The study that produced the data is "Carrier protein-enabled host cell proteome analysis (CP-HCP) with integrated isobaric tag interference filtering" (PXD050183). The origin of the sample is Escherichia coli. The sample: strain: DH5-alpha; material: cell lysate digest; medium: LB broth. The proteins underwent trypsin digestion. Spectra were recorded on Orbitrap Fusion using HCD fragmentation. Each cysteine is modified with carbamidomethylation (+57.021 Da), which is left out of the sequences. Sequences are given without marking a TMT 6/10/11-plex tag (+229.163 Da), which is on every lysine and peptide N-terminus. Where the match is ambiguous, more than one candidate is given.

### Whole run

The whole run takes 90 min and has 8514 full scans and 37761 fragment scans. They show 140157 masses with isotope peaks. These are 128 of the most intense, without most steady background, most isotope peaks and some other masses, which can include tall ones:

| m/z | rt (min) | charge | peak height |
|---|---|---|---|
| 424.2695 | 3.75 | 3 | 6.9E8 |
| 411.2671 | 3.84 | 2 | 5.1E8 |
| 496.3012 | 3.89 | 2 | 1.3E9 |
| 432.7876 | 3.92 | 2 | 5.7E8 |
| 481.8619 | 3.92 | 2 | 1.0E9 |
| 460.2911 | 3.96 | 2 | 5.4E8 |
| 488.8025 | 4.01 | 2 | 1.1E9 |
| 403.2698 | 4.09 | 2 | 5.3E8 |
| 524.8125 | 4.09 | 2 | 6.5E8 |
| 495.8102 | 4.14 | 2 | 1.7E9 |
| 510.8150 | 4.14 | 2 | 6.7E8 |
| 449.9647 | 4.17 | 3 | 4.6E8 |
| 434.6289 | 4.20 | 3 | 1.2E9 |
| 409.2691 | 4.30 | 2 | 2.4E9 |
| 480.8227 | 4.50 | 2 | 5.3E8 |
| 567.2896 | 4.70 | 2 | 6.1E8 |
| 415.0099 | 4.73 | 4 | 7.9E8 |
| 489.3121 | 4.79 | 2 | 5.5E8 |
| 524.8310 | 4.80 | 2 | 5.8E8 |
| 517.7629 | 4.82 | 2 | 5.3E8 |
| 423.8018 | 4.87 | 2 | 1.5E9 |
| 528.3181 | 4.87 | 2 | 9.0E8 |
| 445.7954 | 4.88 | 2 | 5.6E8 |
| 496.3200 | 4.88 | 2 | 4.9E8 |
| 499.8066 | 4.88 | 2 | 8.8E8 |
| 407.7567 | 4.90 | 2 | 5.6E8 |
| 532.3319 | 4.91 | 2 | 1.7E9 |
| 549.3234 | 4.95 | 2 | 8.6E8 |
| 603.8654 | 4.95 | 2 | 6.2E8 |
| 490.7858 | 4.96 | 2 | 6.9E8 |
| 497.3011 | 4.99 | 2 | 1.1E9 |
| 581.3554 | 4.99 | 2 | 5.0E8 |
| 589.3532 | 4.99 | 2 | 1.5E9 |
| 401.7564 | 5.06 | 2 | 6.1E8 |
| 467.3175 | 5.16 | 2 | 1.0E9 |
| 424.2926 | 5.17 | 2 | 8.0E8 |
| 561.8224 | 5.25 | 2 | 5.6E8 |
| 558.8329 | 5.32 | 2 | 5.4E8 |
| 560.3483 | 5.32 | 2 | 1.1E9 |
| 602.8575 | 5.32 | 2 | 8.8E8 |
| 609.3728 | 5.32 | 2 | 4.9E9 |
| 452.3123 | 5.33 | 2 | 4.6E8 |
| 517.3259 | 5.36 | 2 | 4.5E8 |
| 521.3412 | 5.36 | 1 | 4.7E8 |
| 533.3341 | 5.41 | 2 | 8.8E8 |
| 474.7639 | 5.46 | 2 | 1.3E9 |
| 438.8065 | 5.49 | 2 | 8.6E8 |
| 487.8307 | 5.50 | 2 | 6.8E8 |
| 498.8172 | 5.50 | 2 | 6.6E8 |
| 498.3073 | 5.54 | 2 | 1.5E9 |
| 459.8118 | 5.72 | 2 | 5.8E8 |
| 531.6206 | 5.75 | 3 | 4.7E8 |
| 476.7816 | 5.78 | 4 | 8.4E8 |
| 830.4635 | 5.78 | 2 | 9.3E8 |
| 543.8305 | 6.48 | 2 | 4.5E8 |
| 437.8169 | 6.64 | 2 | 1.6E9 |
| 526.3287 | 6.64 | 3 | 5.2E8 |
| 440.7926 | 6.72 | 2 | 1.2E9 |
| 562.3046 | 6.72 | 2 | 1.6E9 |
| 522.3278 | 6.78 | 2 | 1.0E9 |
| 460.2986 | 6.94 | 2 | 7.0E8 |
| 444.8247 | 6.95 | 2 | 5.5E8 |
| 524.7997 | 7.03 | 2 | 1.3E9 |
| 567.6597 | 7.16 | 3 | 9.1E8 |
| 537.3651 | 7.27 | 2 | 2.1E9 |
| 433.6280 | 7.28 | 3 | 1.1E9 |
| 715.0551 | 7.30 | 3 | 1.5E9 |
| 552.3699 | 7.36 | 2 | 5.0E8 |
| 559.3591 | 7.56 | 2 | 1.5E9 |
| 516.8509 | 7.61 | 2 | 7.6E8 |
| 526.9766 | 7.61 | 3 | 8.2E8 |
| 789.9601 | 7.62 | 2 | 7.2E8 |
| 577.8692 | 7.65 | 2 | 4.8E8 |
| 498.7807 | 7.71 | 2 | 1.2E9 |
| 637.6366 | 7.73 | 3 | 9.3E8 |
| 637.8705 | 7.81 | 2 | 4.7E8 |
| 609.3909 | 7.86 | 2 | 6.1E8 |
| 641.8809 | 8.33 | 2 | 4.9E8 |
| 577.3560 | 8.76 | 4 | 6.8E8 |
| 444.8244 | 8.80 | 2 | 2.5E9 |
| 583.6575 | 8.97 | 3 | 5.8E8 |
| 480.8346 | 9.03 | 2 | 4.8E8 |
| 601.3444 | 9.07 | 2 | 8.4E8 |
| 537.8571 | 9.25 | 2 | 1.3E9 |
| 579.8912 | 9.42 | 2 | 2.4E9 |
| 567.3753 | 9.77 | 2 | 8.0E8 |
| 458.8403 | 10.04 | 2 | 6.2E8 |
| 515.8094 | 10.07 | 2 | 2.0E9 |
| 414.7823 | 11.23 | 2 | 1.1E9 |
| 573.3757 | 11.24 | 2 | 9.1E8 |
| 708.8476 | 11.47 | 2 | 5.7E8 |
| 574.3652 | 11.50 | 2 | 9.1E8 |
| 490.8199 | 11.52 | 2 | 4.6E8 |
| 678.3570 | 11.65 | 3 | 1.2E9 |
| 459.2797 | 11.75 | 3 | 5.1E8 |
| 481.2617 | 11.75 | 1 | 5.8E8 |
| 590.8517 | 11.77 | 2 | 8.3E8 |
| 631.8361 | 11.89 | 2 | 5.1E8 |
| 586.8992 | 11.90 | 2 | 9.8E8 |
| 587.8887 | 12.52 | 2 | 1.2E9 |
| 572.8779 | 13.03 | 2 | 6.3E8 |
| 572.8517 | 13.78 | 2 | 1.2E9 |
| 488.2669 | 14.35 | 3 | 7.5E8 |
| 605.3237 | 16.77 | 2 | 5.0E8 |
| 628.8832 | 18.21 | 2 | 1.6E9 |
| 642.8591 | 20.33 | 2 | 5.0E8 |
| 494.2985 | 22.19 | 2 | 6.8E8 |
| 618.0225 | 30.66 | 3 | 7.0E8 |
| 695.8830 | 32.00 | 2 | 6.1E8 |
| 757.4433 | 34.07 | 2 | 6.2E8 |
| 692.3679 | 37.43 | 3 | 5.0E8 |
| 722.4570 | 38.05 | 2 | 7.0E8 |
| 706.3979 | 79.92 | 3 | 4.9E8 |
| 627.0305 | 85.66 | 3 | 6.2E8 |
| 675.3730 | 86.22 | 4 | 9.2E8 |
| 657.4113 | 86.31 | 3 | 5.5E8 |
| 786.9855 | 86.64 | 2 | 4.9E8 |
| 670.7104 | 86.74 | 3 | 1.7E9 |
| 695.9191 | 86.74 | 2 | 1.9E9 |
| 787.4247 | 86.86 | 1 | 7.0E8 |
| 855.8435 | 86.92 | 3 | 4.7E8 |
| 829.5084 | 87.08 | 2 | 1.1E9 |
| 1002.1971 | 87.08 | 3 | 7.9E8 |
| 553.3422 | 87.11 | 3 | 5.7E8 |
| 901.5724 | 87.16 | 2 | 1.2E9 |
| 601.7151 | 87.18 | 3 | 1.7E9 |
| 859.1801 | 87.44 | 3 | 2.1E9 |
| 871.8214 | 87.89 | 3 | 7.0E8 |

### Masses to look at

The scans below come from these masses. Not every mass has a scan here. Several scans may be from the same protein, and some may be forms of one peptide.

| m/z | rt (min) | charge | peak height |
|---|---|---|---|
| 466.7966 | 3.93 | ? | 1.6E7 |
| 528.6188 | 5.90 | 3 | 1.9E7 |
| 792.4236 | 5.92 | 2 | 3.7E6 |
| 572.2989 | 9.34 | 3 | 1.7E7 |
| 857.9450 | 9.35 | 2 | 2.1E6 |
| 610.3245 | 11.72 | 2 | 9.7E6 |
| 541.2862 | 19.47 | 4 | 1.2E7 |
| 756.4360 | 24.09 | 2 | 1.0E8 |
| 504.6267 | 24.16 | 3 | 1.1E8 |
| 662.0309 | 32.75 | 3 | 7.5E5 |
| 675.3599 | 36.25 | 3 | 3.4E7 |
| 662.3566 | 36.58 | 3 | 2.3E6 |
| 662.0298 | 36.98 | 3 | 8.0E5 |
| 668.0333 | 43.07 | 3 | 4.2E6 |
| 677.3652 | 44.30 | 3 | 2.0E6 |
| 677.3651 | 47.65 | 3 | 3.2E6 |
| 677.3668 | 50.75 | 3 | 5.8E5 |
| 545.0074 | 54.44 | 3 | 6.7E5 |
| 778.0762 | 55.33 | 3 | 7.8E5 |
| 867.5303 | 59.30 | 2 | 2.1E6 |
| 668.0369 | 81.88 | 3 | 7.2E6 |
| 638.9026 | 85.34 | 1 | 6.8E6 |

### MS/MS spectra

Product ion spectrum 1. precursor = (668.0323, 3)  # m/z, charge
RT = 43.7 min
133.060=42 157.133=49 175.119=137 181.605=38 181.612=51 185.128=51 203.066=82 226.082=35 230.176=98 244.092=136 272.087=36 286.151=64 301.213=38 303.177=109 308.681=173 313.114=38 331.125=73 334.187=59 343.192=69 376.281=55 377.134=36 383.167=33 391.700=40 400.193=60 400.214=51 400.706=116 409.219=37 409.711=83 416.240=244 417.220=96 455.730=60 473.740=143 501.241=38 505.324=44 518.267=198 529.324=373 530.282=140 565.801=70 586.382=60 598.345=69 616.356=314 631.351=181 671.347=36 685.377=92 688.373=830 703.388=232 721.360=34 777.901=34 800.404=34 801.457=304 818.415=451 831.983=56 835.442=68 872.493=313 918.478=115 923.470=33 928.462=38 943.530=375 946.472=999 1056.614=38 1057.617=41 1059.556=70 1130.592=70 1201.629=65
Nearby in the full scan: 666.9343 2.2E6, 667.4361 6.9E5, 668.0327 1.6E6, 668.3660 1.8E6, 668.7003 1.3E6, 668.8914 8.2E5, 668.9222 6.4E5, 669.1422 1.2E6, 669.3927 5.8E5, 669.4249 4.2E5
Hits:
* ADISSDQIAAIGITNQR, 99%
Protein: Glycerol kinase (glpK, P0A6F4)
Labelled peaks:
  157.133 int(IA-28)
  175.119 y1
  185.128 int(IA)
  203.066 int(SD)
  244.092 int(DQ)
  286.151 y2-17
  301.213 b1
  303.177 y2
  313.114 int(SDQ-18)
  331.125 int(SDQ)
  400.193 y3-17
  416.240 b2
  417.220 y3
  501.241 y4-17
  518.267 y4
  529.324 b3
  598.345 b4-18
  616.356 b4
  631.351 y5
  671.347 y6-17
  685.377 b5-18
  688.373 y6
  703.388 b5
  800.404 b6-18
  801.457 y7
  818.415 b6
  872.493 y8
  918.478 a7
  928.462 b7-18
  943.530 y9
  946.472 b7
  1056.614 y10
  1057.617 y10 isotope
  1059.556 b8
  1130.592 b9
  1201.629 b10

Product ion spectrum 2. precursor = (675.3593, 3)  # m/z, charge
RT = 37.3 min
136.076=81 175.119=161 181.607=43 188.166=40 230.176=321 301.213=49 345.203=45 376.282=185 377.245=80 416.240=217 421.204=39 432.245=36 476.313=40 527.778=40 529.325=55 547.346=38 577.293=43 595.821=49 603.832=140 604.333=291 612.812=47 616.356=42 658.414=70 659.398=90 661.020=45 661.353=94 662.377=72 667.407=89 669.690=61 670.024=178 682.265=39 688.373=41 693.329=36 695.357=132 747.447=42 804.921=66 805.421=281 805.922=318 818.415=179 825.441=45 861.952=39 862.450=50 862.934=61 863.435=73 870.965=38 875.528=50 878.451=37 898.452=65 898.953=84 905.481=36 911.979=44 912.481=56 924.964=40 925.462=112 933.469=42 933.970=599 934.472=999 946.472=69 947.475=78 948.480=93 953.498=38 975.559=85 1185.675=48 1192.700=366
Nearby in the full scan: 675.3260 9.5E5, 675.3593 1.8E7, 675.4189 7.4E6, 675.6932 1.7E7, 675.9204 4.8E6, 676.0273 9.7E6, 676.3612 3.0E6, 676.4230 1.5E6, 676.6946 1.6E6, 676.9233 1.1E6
Hits: no peptide assigned

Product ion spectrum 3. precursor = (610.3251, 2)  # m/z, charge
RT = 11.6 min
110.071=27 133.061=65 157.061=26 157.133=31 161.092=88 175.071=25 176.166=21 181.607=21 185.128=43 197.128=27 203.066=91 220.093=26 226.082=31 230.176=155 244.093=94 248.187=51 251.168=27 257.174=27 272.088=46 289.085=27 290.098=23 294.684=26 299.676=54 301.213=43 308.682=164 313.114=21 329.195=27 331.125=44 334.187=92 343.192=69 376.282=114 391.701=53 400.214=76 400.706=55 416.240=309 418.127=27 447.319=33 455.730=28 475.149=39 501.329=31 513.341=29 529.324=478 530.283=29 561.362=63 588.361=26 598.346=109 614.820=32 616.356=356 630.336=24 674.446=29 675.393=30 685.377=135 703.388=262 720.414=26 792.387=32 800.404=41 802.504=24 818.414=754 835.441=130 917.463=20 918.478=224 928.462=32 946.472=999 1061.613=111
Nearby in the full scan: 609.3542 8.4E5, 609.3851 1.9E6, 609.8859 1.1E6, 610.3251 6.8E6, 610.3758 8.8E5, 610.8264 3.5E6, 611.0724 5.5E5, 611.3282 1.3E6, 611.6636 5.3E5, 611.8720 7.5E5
Against scan 1, this peptide measures about 782.44 Da lighter. Recurring here: scan 1's b1, b2, b3, b4, b5, b6 and b7. Shifted by that mass: that scan's y9 to 161.092 (y2 here).
Hits:
* ADISSDQIAA, 99%
Protein: Glycerol kinase (glpK, P0A6F4)
Labelled peaks:
  157.061 int(SS-18)
  157.133 int(IA-28)
  161.092 y2
  175.071 int(SS)
  185.128 int(IA)
  203.066 int(SD)
  244.093 int(DQ)
  272.088 int(SSD-18)
  290.098 int(SSD)
  301.213 b1
  313.114 int(SDQ-18)
  331.125 int(SDQ)
  416.240 b2
  501.329 a3
  529.324 b3
  588.361 a4
  598.346 b4-18
  616.356 b4
  675.393 a5
  685.377 b5-18
  703.388 b5
  800.404 b6-18
  818.414 b6
  918.478 a7
  928.462 b7-18
  946.472 b7

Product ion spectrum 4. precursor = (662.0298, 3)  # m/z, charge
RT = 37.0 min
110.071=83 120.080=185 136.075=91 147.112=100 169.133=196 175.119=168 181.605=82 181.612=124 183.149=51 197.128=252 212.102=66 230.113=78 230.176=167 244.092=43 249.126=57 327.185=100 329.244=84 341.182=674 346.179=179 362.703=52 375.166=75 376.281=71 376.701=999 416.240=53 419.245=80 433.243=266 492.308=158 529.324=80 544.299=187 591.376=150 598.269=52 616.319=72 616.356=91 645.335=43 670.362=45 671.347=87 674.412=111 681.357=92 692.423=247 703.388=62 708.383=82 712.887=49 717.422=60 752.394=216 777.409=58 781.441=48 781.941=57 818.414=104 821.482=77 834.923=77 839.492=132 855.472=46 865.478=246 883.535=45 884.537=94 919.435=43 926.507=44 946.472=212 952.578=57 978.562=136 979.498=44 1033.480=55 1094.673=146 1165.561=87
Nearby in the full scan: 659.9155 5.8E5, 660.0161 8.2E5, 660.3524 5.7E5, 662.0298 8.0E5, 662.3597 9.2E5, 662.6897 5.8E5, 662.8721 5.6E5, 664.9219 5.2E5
Hits:
* ADISSDQIAAIGIT(-h2o)NQR, 35%
Protein: Glycerol kinase (glpK, P0A6F4), if the peptide is right
Labelled peaks:
  175.119 y1
  416.240 b2
  529.324 b3
  616.356 b4
  670.362 y6
  703.388 b5
  818.414 b6
  946.472 b7

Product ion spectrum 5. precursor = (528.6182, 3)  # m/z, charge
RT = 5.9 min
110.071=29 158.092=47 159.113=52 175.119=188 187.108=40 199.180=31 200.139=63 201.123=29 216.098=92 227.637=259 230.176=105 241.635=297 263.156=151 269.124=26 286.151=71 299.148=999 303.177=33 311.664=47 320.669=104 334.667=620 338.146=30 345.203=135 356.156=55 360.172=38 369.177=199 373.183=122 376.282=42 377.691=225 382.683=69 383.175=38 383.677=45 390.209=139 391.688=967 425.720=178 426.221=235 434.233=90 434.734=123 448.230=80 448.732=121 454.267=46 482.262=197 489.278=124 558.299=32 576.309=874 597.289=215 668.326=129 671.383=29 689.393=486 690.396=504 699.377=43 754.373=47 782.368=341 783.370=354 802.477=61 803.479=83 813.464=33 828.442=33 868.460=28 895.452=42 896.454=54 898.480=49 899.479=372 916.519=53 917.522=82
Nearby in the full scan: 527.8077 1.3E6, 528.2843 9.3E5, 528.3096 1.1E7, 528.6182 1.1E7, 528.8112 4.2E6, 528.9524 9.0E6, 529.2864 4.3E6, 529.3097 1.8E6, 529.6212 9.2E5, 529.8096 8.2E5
Hits:
* DHDANIISVSQR, 99%
Protein: Glycerol kinase (glpK, P0A6F4)
Labelled peaks:
  110.071 Imm-H
  158.092 y1-17
  159.113 int(SV-28)
  175.119 y1
  187.108 int(SV)
  201.123 int(IS)
  216.098 int(SQ)
  241.635 b2^2+
  286.151 y2-17
  299.148 b3^2+
  303.177 y2
  334.667 b4^2+
  345.203 b1
  373.183 y3-17
  382.683 b5-18^2+
  383.175 b5-17^2+
  390.209 y3
  391.688 b5^2+
  448.230 b6^2+
  454.267 a2
  482.262 b2
  489.278 y4
  558.299 y5-18
  576.309 y5
  597.289 b3
  668.326 b4
  671.383 y6-18
  689.393 y6
  754.373 a5
  782.368 b5
  802.477 y7
  895.452 b6
  899.479 y8-17
  916.519 y8

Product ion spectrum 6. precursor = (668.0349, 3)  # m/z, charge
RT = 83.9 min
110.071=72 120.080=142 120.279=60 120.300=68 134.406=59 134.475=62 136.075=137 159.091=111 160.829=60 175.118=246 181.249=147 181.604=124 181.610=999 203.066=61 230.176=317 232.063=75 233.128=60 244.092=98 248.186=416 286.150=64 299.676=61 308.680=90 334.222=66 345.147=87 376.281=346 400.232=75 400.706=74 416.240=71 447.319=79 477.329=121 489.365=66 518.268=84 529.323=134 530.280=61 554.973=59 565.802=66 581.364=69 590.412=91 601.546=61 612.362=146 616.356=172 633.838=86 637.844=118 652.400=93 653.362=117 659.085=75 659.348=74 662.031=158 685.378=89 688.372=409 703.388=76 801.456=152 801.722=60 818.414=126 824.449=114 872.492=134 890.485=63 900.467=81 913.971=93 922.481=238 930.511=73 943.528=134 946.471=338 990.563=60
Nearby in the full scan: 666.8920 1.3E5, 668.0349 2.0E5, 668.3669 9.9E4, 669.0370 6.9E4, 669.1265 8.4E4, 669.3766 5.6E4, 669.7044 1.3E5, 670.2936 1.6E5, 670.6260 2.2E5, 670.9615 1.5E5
The same precursor as scan 1, but 40 min later. The peaks in common include scan 1's b6, b7, y1, y4, y6, y7, y8 and y9.
Hits:
* ADISSDQIAAIGITNQR, 99%
Protein: Glycerol kinase (glpK, P0A6F4)
Labelled peaks:
  175.118 y1
  286.150 y2-17
  416.240 b2
  518.268 y4
  529.323 b3
  616.356 b4
  662.031 parent-18^3+
  685.378 b5-18
  688.372 y6
  703.388 b5
  801.456 y7
  818.414 b6
  872.492 y8
  943.528 y9
  946.471 b7

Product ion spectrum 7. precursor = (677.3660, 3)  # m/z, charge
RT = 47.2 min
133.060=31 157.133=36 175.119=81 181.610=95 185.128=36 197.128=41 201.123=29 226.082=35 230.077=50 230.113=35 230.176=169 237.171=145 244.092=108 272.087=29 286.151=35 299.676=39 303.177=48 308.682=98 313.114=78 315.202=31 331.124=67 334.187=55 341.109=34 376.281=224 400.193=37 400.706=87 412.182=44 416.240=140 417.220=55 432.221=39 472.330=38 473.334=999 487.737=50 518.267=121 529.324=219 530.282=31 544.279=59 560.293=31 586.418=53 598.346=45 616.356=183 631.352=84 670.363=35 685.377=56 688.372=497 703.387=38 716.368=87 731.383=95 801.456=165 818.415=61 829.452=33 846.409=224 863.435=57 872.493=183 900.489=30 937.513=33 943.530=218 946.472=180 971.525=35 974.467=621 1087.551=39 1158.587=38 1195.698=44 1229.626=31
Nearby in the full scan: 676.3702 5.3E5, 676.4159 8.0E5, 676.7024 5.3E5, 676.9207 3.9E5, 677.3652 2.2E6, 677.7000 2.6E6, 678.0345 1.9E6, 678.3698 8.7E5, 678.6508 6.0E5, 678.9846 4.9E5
Against scan 6, the neutral mass is about 27.99 Da heavier. The peaks in common include that scan's b3, b4, y1, y4, y6, y7, y8 and y9. Shifted by that mass: scan 6's b5 to 731.383, b6 to 846.409, b7 to 974.467.
Hits:
* ADISS(fo)DQIAAIGITNQR, 75%
Protein: Glycerol kinase (glpK, P0A6F4), if the peptide is right
Labelled peaks:
  157.133 int(IA-28)
  175.119 y1
  185.128 int(IA)
  201.123 int(IS)
  244.092 int(DQ)
  286.151 y2-17
  303.177 y2
  400.193 y3-17
  416.240 b2
  417.220 y3
  518.267 y4
  529.324 b3
  598.346 b4-18
  616.356 b4
  631.352 y5
  670.363 y6-18
  688.372 y6
  703.387 a5
  731.383 b5
  801.456 y7
  818.415 a6
  846.409 b6
  872.493 y8
  943.530 y9
  946.472 a7
  974.467 b7
  1087.551 b8
  1158.587 b9
  1229.626 b10

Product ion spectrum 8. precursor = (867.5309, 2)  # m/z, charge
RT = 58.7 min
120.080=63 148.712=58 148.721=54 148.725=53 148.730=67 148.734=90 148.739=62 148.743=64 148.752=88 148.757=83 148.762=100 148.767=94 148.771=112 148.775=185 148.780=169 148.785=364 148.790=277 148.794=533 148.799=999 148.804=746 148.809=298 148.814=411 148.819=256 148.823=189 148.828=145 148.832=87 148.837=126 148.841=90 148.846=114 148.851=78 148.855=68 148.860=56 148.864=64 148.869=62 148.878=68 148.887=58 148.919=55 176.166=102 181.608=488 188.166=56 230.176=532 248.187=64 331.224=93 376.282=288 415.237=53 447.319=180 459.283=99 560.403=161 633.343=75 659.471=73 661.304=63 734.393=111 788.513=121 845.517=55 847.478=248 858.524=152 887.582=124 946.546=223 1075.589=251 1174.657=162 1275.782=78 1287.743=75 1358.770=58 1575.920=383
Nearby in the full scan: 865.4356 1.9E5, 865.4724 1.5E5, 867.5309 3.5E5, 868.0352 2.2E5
Hits:
* TQSSTLVEVLAK, 99%
Protein: Glycerol kinase (glpK, P0A6F4)
Labelled peaks:
  331.224 b1
  376.282 y1
  447.319 y2
  459.283 b2
  560.403 y3
  633.343 b4
  659.471 y4
  734.393 b5
  788.513 y5
  847.478 b6
  858.524 parent-18^2+
  887.582 y6
  946.546 b7
  1075.589 b8
  1174.657 b9
  1275.782 y10
  1287.743 b10
  1358.770 b11

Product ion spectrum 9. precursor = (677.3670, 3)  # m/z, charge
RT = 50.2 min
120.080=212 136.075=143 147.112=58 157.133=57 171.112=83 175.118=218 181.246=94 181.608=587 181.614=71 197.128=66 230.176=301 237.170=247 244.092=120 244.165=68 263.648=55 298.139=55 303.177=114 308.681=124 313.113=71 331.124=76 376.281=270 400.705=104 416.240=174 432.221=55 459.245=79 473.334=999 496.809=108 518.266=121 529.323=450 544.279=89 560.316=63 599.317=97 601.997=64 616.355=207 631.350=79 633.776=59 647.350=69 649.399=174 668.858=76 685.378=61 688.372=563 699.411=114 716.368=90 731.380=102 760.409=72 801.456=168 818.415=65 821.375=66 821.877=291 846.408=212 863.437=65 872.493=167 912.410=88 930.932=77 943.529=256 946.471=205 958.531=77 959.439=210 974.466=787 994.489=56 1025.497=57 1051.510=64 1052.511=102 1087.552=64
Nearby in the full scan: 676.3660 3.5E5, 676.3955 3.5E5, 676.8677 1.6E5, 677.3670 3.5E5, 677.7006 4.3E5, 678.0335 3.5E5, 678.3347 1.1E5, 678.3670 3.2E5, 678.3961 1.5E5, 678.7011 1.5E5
Compared with scan 6, this peptide measures about 28.00 Da heavier. Recurring here: that scan's b3, b4, y1, y4, y6, y7, y8 and y9. Moved by the same mass: scan 6's b5 to 731.380, b6 to 846.408, b7 to 974.466.
Hits:
* ADISS(fo)DQIAAIGITNQR, 85%
Protein: Glycerol kinase (glpK, P0A6F4)
Labelled peaks:
  175.118 y1
  303.177 y2
  518.266 y4
  529.323 b3
  616.355 b4
  631.350 y5
  688.372 y6
  731.380 b5
  801.456 y7
  846.408 b6
  872.493 y8
  943.529 y9
  946.471 a7
  974.466 b7
  1087.552 b8

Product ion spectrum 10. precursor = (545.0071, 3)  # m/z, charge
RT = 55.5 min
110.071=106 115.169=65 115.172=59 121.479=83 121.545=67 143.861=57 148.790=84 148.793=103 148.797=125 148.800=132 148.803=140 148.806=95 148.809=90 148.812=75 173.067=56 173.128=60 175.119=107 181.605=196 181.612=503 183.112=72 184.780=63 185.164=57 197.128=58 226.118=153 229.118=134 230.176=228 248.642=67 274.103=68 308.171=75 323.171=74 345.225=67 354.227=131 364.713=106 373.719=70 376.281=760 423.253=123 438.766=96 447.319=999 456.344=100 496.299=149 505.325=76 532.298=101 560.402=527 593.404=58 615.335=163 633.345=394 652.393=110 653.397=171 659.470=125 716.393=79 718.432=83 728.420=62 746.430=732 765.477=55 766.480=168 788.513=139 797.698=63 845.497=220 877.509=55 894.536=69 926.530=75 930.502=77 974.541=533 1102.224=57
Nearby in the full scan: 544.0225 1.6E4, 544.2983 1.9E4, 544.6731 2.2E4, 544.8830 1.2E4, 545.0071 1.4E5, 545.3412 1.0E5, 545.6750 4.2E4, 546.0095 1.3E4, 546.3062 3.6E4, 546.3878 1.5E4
Relative to scan 8, this peptide measures about 101.05 Da lighter. The peaks in common include that scan's y1, y2, y3, y4 and y5. Moved by the same mass: scan 8's b4 to 532.298 (b3 here), b5 to 633.345 (b4 here), b6 to 746.430 (b5 here), b7 to 845.497 (b6 here), b8 to 974.541 (b7 here).
Hits:
* QSSTLVEVLAK, 99%
Protein: Glycerol kinase (glpK, P0A6F4)
Labelled peaks:
  229.118 int(VE)
  376.281 y1
  447.319 y2
  532.298 b3
  560.402 y3
  615.335 b4-18
  633.345 b4
  659.470 y4
  718.432 a5
  728.420 b5-18
  746.430 b5
  788.513 y5
  845.497 b6
  974.541 b7

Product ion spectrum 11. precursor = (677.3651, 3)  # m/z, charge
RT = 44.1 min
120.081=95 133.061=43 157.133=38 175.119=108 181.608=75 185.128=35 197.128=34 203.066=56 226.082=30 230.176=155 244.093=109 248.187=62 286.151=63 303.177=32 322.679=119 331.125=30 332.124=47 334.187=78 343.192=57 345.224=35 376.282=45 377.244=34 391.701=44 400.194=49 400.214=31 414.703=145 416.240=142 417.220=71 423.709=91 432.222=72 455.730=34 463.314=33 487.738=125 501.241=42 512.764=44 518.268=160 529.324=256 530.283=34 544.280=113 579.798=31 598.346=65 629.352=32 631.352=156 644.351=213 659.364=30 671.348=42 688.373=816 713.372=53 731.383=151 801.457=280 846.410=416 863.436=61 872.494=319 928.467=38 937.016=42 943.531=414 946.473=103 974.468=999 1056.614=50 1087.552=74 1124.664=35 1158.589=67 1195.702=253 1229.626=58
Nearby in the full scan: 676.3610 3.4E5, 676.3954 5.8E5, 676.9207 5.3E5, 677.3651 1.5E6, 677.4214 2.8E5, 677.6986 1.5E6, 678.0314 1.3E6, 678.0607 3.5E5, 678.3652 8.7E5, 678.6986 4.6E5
Same precursor as scan 9, but 6 min earlier. A modification may sit on another residue here, which would move the fragments between the two sites. The peaks in common include that scan's y1, y2, y4, y5, y6, y7, y8 and y9.
Hits:
* ADIS(fo)SDQIAAIGITNQR, 80%
* ADISS(fo)DQIAAIGITNQR, 10%
Protein: Glycerol kinase (glpK, P0A6F4)
Labelled peaks (first sequence):
  157.133 int(IA-28)
  175.119 y1
  185.128 int(IA)
  203.066 int(S(fo)S)
  244.093 int(DQ)
  286.151 y2-17
  303.177 y2
  331.125 int(SDQ)
  400.194 y3-17
  417.220 y3
  501.241 y4-17
  518.268 y4
  529.324 b3
  631.352 y5
  644.351 b4
  688.373 y6
  713.372 b5-18
  731.383 b5
  801.457 y7
  846.410 b6
  872.494 y8
  943.531 y9
  946.473 a7
  974.468 b7
  1056.614 y10
  1087.552 b8
  1158.589 b9
  1229.626 b10

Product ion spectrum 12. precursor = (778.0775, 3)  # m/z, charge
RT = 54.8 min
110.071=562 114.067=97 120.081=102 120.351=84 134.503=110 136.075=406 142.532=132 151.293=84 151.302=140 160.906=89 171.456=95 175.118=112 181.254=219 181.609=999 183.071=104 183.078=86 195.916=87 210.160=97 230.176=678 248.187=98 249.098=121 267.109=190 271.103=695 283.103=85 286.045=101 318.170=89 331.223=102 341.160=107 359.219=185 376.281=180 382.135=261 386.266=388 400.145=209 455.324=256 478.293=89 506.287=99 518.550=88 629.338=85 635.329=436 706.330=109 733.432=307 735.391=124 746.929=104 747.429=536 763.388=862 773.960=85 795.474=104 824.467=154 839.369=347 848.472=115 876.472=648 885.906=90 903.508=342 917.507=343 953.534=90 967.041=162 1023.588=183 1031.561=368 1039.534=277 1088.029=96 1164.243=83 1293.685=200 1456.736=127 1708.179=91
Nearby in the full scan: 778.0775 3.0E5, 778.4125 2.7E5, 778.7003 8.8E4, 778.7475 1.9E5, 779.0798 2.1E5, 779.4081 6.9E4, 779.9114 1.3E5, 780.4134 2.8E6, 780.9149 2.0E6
Hits:
* EFEQIYPKPGWVEHD, 99%
Protein: Glycerol kinase (glpK, P0A6F4)
Labelled peaks:
  110.071 Imm-H
  120.081 Imm-F
  136.075 Imm-Y
  249.098 int(EH-18)
  267.109 int(EH)
  271.103 y2
  331.223 a1
  359.219 b1
  382.135 y3-18
  400.145 y3
  455.324 int(PK)
  478.293 a2
  506.287 b2
  635.329 b3
  706.330 int(PGWVEH)
  735.391 a4
  747.429 b8^2+
  763.388 b4
  795.474 int(PKPGW)
  824.467 b10^2+
  839.369 y7
  848.472 a5
  876.472 b5
  917.507 b11^2+
  967.041 b12^2+
  1031.561 b13^2+
  1039.534 b6
  1293.685 y9
  1456.736 y10

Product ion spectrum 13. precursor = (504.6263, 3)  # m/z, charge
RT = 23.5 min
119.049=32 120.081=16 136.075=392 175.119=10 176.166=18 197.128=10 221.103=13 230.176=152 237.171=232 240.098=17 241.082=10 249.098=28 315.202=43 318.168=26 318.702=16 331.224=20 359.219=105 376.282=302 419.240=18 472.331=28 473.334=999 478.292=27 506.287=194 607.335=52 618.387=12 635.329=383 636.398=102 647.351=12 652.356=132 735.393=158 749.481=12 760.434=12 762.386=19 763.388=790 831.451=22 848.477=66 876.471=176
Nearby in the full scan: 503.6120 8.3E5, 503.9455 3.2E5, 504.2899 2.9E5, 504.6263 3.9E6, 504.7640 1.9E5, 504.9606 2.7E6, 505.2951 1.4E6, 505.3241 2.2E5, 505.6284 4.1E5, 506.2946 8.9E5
Against scan 12, this peptide measures about 820.35 Da lighter. Recurring here: scan 12's b1, b2, b3, b4 and b5. Shifted by that mass: that scan's y9 to 473.334 (y2 here), y10 to 636.398 (y3 here).
Hits:
* EFEQIYPK, 99%
Protein: Glycerol kinase (glpK, P0A6F4)
Labelled peaks:
  120.081 Imm-F
  136.075 Imm-Y
  237.171 y2^2+
  318.702 y3^2+
  331.224 a1
  359.219 b1
  376.282 y1
  473.334 y2
  478.292 a2
  506.287 b2
  607.335 a3
  618.387 y3-18
  635.329 b3
  636.398 y3
  735.393 a4
  749.481 y4
  763.388 b4
  848.477 a5
  876.471 b5

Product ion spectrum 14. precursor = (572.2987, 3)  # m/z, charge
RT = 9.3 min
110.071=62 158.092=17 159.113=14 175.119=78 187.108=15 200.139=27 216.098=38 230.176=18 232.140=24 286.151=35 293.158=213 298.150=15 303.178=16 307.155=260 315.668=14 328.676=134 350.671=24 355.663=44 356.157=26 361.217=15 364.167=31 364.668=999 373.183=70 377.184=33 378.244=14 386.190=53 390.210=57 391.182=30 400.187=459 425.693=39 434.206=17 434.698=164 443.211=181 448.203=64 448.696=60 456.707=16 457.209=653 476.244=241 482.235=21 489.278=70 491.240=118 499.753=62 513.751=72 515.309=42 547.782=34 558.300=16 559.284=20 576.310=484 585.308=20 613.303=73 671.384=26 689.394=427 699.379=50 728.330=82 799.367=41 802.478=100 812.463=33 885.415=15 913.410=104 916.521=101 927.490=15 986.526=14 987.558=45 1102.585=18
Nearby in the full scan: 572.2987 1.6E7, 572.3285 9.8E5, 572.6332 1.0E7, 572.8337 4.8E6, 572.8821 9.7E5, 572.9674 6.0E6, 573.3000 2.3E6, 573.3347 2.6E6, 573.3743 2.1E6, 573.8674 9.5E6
Relative to scan 5, this peptide measures about 131.04 Da heavier. Shared peaks include that scan's y1, y2, y3, y4, y5, y6, y7 and y8. Moved by the same mass, divided by the ion's charge: that scan's b1 to 476.244 (b2 here), b2 to 613.303 (b3 here), b2^2+ to 307.155 (b3^2+ here), b3 to 728.330 (b4 here), b3^2+ to 364.668 (b4^2+ here).
Hits:
* MDHDANIISVSQR, 99%
Protein: Glycerol kinase (glpK, P0A6F4)
Labelled peaks:
  110.071 Imm-H
  158.092 y1-17
  159.113 int(SV-28)
  175.119 y1
  187.108 int(SV)
  216.098 int(SQ)
  286.151 y2-17
  298.150 b3-18^2+
  303.178 y2
  307.155 b3^2+
  355.663 b4-18^2+
  361.217 b1
  364.668 b4^2+
  373.183 y3-17
  390.210 y3
  391.182 b5-18^2+
  400.187 b5^2+
  448.203 b6-18^2+
  448.696 b6-17^2+
  457.209 b6^2+
  476.244 b2
  489.278 y4
  513.751 b7^2+
  558.300 y5-18
  559.284 y5-17
  576.310 y5
  585.308 a3
  613.303 b3
  671.384 y6-18
  689.394 y6
  728.330 b4
  799.367 b5
  802.478 y7
  885.415 a6
  913.410 b6
  916.521 y8
  987.558 y9
  1102.585 y10

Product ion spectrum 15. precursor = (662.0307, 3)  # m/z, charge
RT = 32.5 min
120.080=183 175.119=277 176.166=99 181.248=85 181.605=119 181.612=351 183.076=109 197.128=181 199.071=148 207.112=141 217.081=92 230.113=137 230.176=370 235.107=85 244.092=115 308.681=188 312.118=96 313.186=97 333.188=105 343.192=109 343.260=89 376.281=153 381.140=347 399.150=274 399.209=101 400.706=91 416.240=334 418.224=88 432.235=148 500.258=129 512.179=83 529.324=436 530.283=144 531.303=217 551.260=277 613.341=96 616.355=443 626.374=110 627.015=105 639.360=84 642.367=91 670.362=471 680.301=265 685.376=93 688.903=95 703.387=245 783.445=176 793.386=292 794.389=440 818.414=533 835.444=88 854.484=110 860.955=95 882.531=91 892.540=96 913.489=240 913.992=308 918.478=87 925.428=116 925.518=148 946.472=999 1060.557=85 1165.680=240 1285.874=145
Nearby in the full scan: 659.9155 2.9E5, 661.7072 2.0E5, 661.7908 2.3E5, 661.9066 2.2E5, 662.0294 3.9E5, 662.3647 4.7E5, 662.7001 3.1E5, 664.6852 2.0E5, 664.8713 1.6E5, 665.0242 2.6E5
Against scan 1, the neutral mass is about 18.00 Da lighter. Shared peaks include scan 1's b2, b3, b4, b5, b6, b7 and y1. Shifted by that mass: that scan's y4 to 500.258, y5 to 613.341, y6 to 670.362, y7 to 783.445, y8 to 854.484.
Hits:
* ADISSDQIAAIGIT(-h2o)NQR, 65%
Protein: Glycerol kinase (glpK, P0A6F4), if the peptide is right
Labelled peaks:
  175.119 y1
  313.186 int(QIA)
  399.209 y3-18
  416.240 b2
  500.258 y4
  529.324 b3
  613.341 y5
  616.355 b4
  670.362 y6
  685.376 b5-18
  703.387 b5
  783.445 y7
  818.414 b6
  854.484 y8
  918.478 a7
  925.518 y9
  946.472 b7

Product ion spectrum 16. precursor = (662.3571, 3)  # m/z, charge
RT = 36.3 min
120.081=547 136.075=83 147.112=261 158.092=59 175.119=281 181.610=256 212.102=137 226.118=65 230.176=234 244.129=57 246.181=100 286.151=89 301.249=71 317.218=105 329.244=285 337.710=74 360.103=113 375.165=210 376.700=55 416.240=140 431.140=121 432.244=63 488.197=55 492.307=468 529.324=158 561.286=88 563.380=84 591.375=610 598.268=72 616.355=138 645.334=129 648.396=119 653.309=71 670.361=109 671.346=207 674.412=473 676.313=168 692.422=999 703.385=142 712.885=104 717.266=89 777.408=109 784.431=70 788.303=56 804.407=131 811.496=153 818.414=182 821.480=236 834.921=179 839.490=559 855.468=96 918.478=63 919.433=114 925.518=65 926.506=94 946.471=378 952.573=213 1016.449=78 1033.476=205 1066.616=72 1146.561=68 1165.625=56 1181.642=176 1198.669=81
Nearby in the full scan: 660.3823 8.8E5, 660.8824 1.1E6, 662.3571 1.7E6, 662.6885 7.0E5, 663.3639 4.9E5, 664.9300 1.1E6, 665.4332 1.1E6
Hits:
* ADISSDQIAAIGITN(-nh3)QR, 45%
* ADISSDQIAAIGITNQ(-nh3)R, 25%
Protein: Glycerol kinase (glpK, P0A6F4), if the peptide is right
Labelled peaks (first sequence):
  158.092 y1-17
  175.119 y1
  286.151 y2-17
  416.240 b2
  529.324 b3
  616.355 b4
  671.346 y6
  703.385 b5
  784.431 y7
  818.414 b6
  855.468 y8
  918.478 a7
  926.506 y9
  946.471 b7

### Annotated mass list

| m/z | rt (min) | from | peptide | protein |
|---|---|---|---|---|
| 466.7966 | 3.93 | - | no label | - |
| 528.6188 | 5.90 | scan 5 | DHDANIISVSQR | glpK |
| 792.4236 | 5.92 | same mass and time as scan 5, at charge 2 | DHDANIISVSQR | glpK |
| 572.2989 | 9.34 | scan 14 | MDHDANIISVSQR | glpK |
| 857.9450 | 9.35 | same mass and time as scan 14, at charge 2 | MDHDANIISVSQR | glpK |
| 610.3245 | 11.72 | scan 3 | ADISSDQIAA | glpK |
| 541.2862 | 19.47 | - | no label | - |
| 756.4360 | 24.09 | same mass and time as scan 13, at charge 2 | EFEQIYPK | glpK |
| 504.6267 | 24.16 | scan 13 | EFEQIYPK | glpK |
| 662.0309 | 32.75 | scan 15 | ADISSDQIAAIGIT(-h2o)NQR (uncertain) | glpK, if the peptide is right |
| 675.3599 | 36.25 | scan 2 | no label | - |
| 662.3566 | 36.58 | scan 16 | ADISSDQIAAIGITN(-nh3)QR (only a guess) | glpK, if the peptide is right |
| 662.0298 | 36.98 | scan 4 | ADISSDQIAAIGIT(-h2o)NQR (only a guess) | glpK, if the peptide is right |
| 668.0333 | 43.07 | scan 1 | ADISSDQIAAIGITNQR | glpK |
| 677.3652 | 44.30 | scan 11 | ADIS(fo)SDQIAAIGITNQR (site uncertain) | glpK |
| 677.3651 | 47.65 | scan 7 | ADISS(fo)DQIAAIGITNQR (uncertain) | glpK, if the peptide is right |
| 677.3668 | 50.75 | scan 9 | ADISS(fo)DQIAAIGITNQR | glpK |
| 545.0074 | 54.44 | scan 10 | QSSTLVEVLAK | glpK |
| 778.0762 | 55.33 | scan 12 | EFEQIYPKPGWVEHD | glpK |
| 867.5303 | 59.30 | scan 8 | TQSSTLVEVLAK | glpK |
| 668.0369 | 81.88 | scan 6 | ADISSDQIAAIGITNQR | glpK |
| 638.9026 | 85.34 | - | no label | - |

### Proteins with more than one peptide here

- Scans 1, 3, 5, 6, 8, 9, 10, 11, 12, 13 and 14: 8 peptides of Glycerol kinase (glpK, P0A6F4). These scans cover residues 22-49 and 56-84 of its 502 residues. Scans 4, 7, 15 and 16 may belong here too.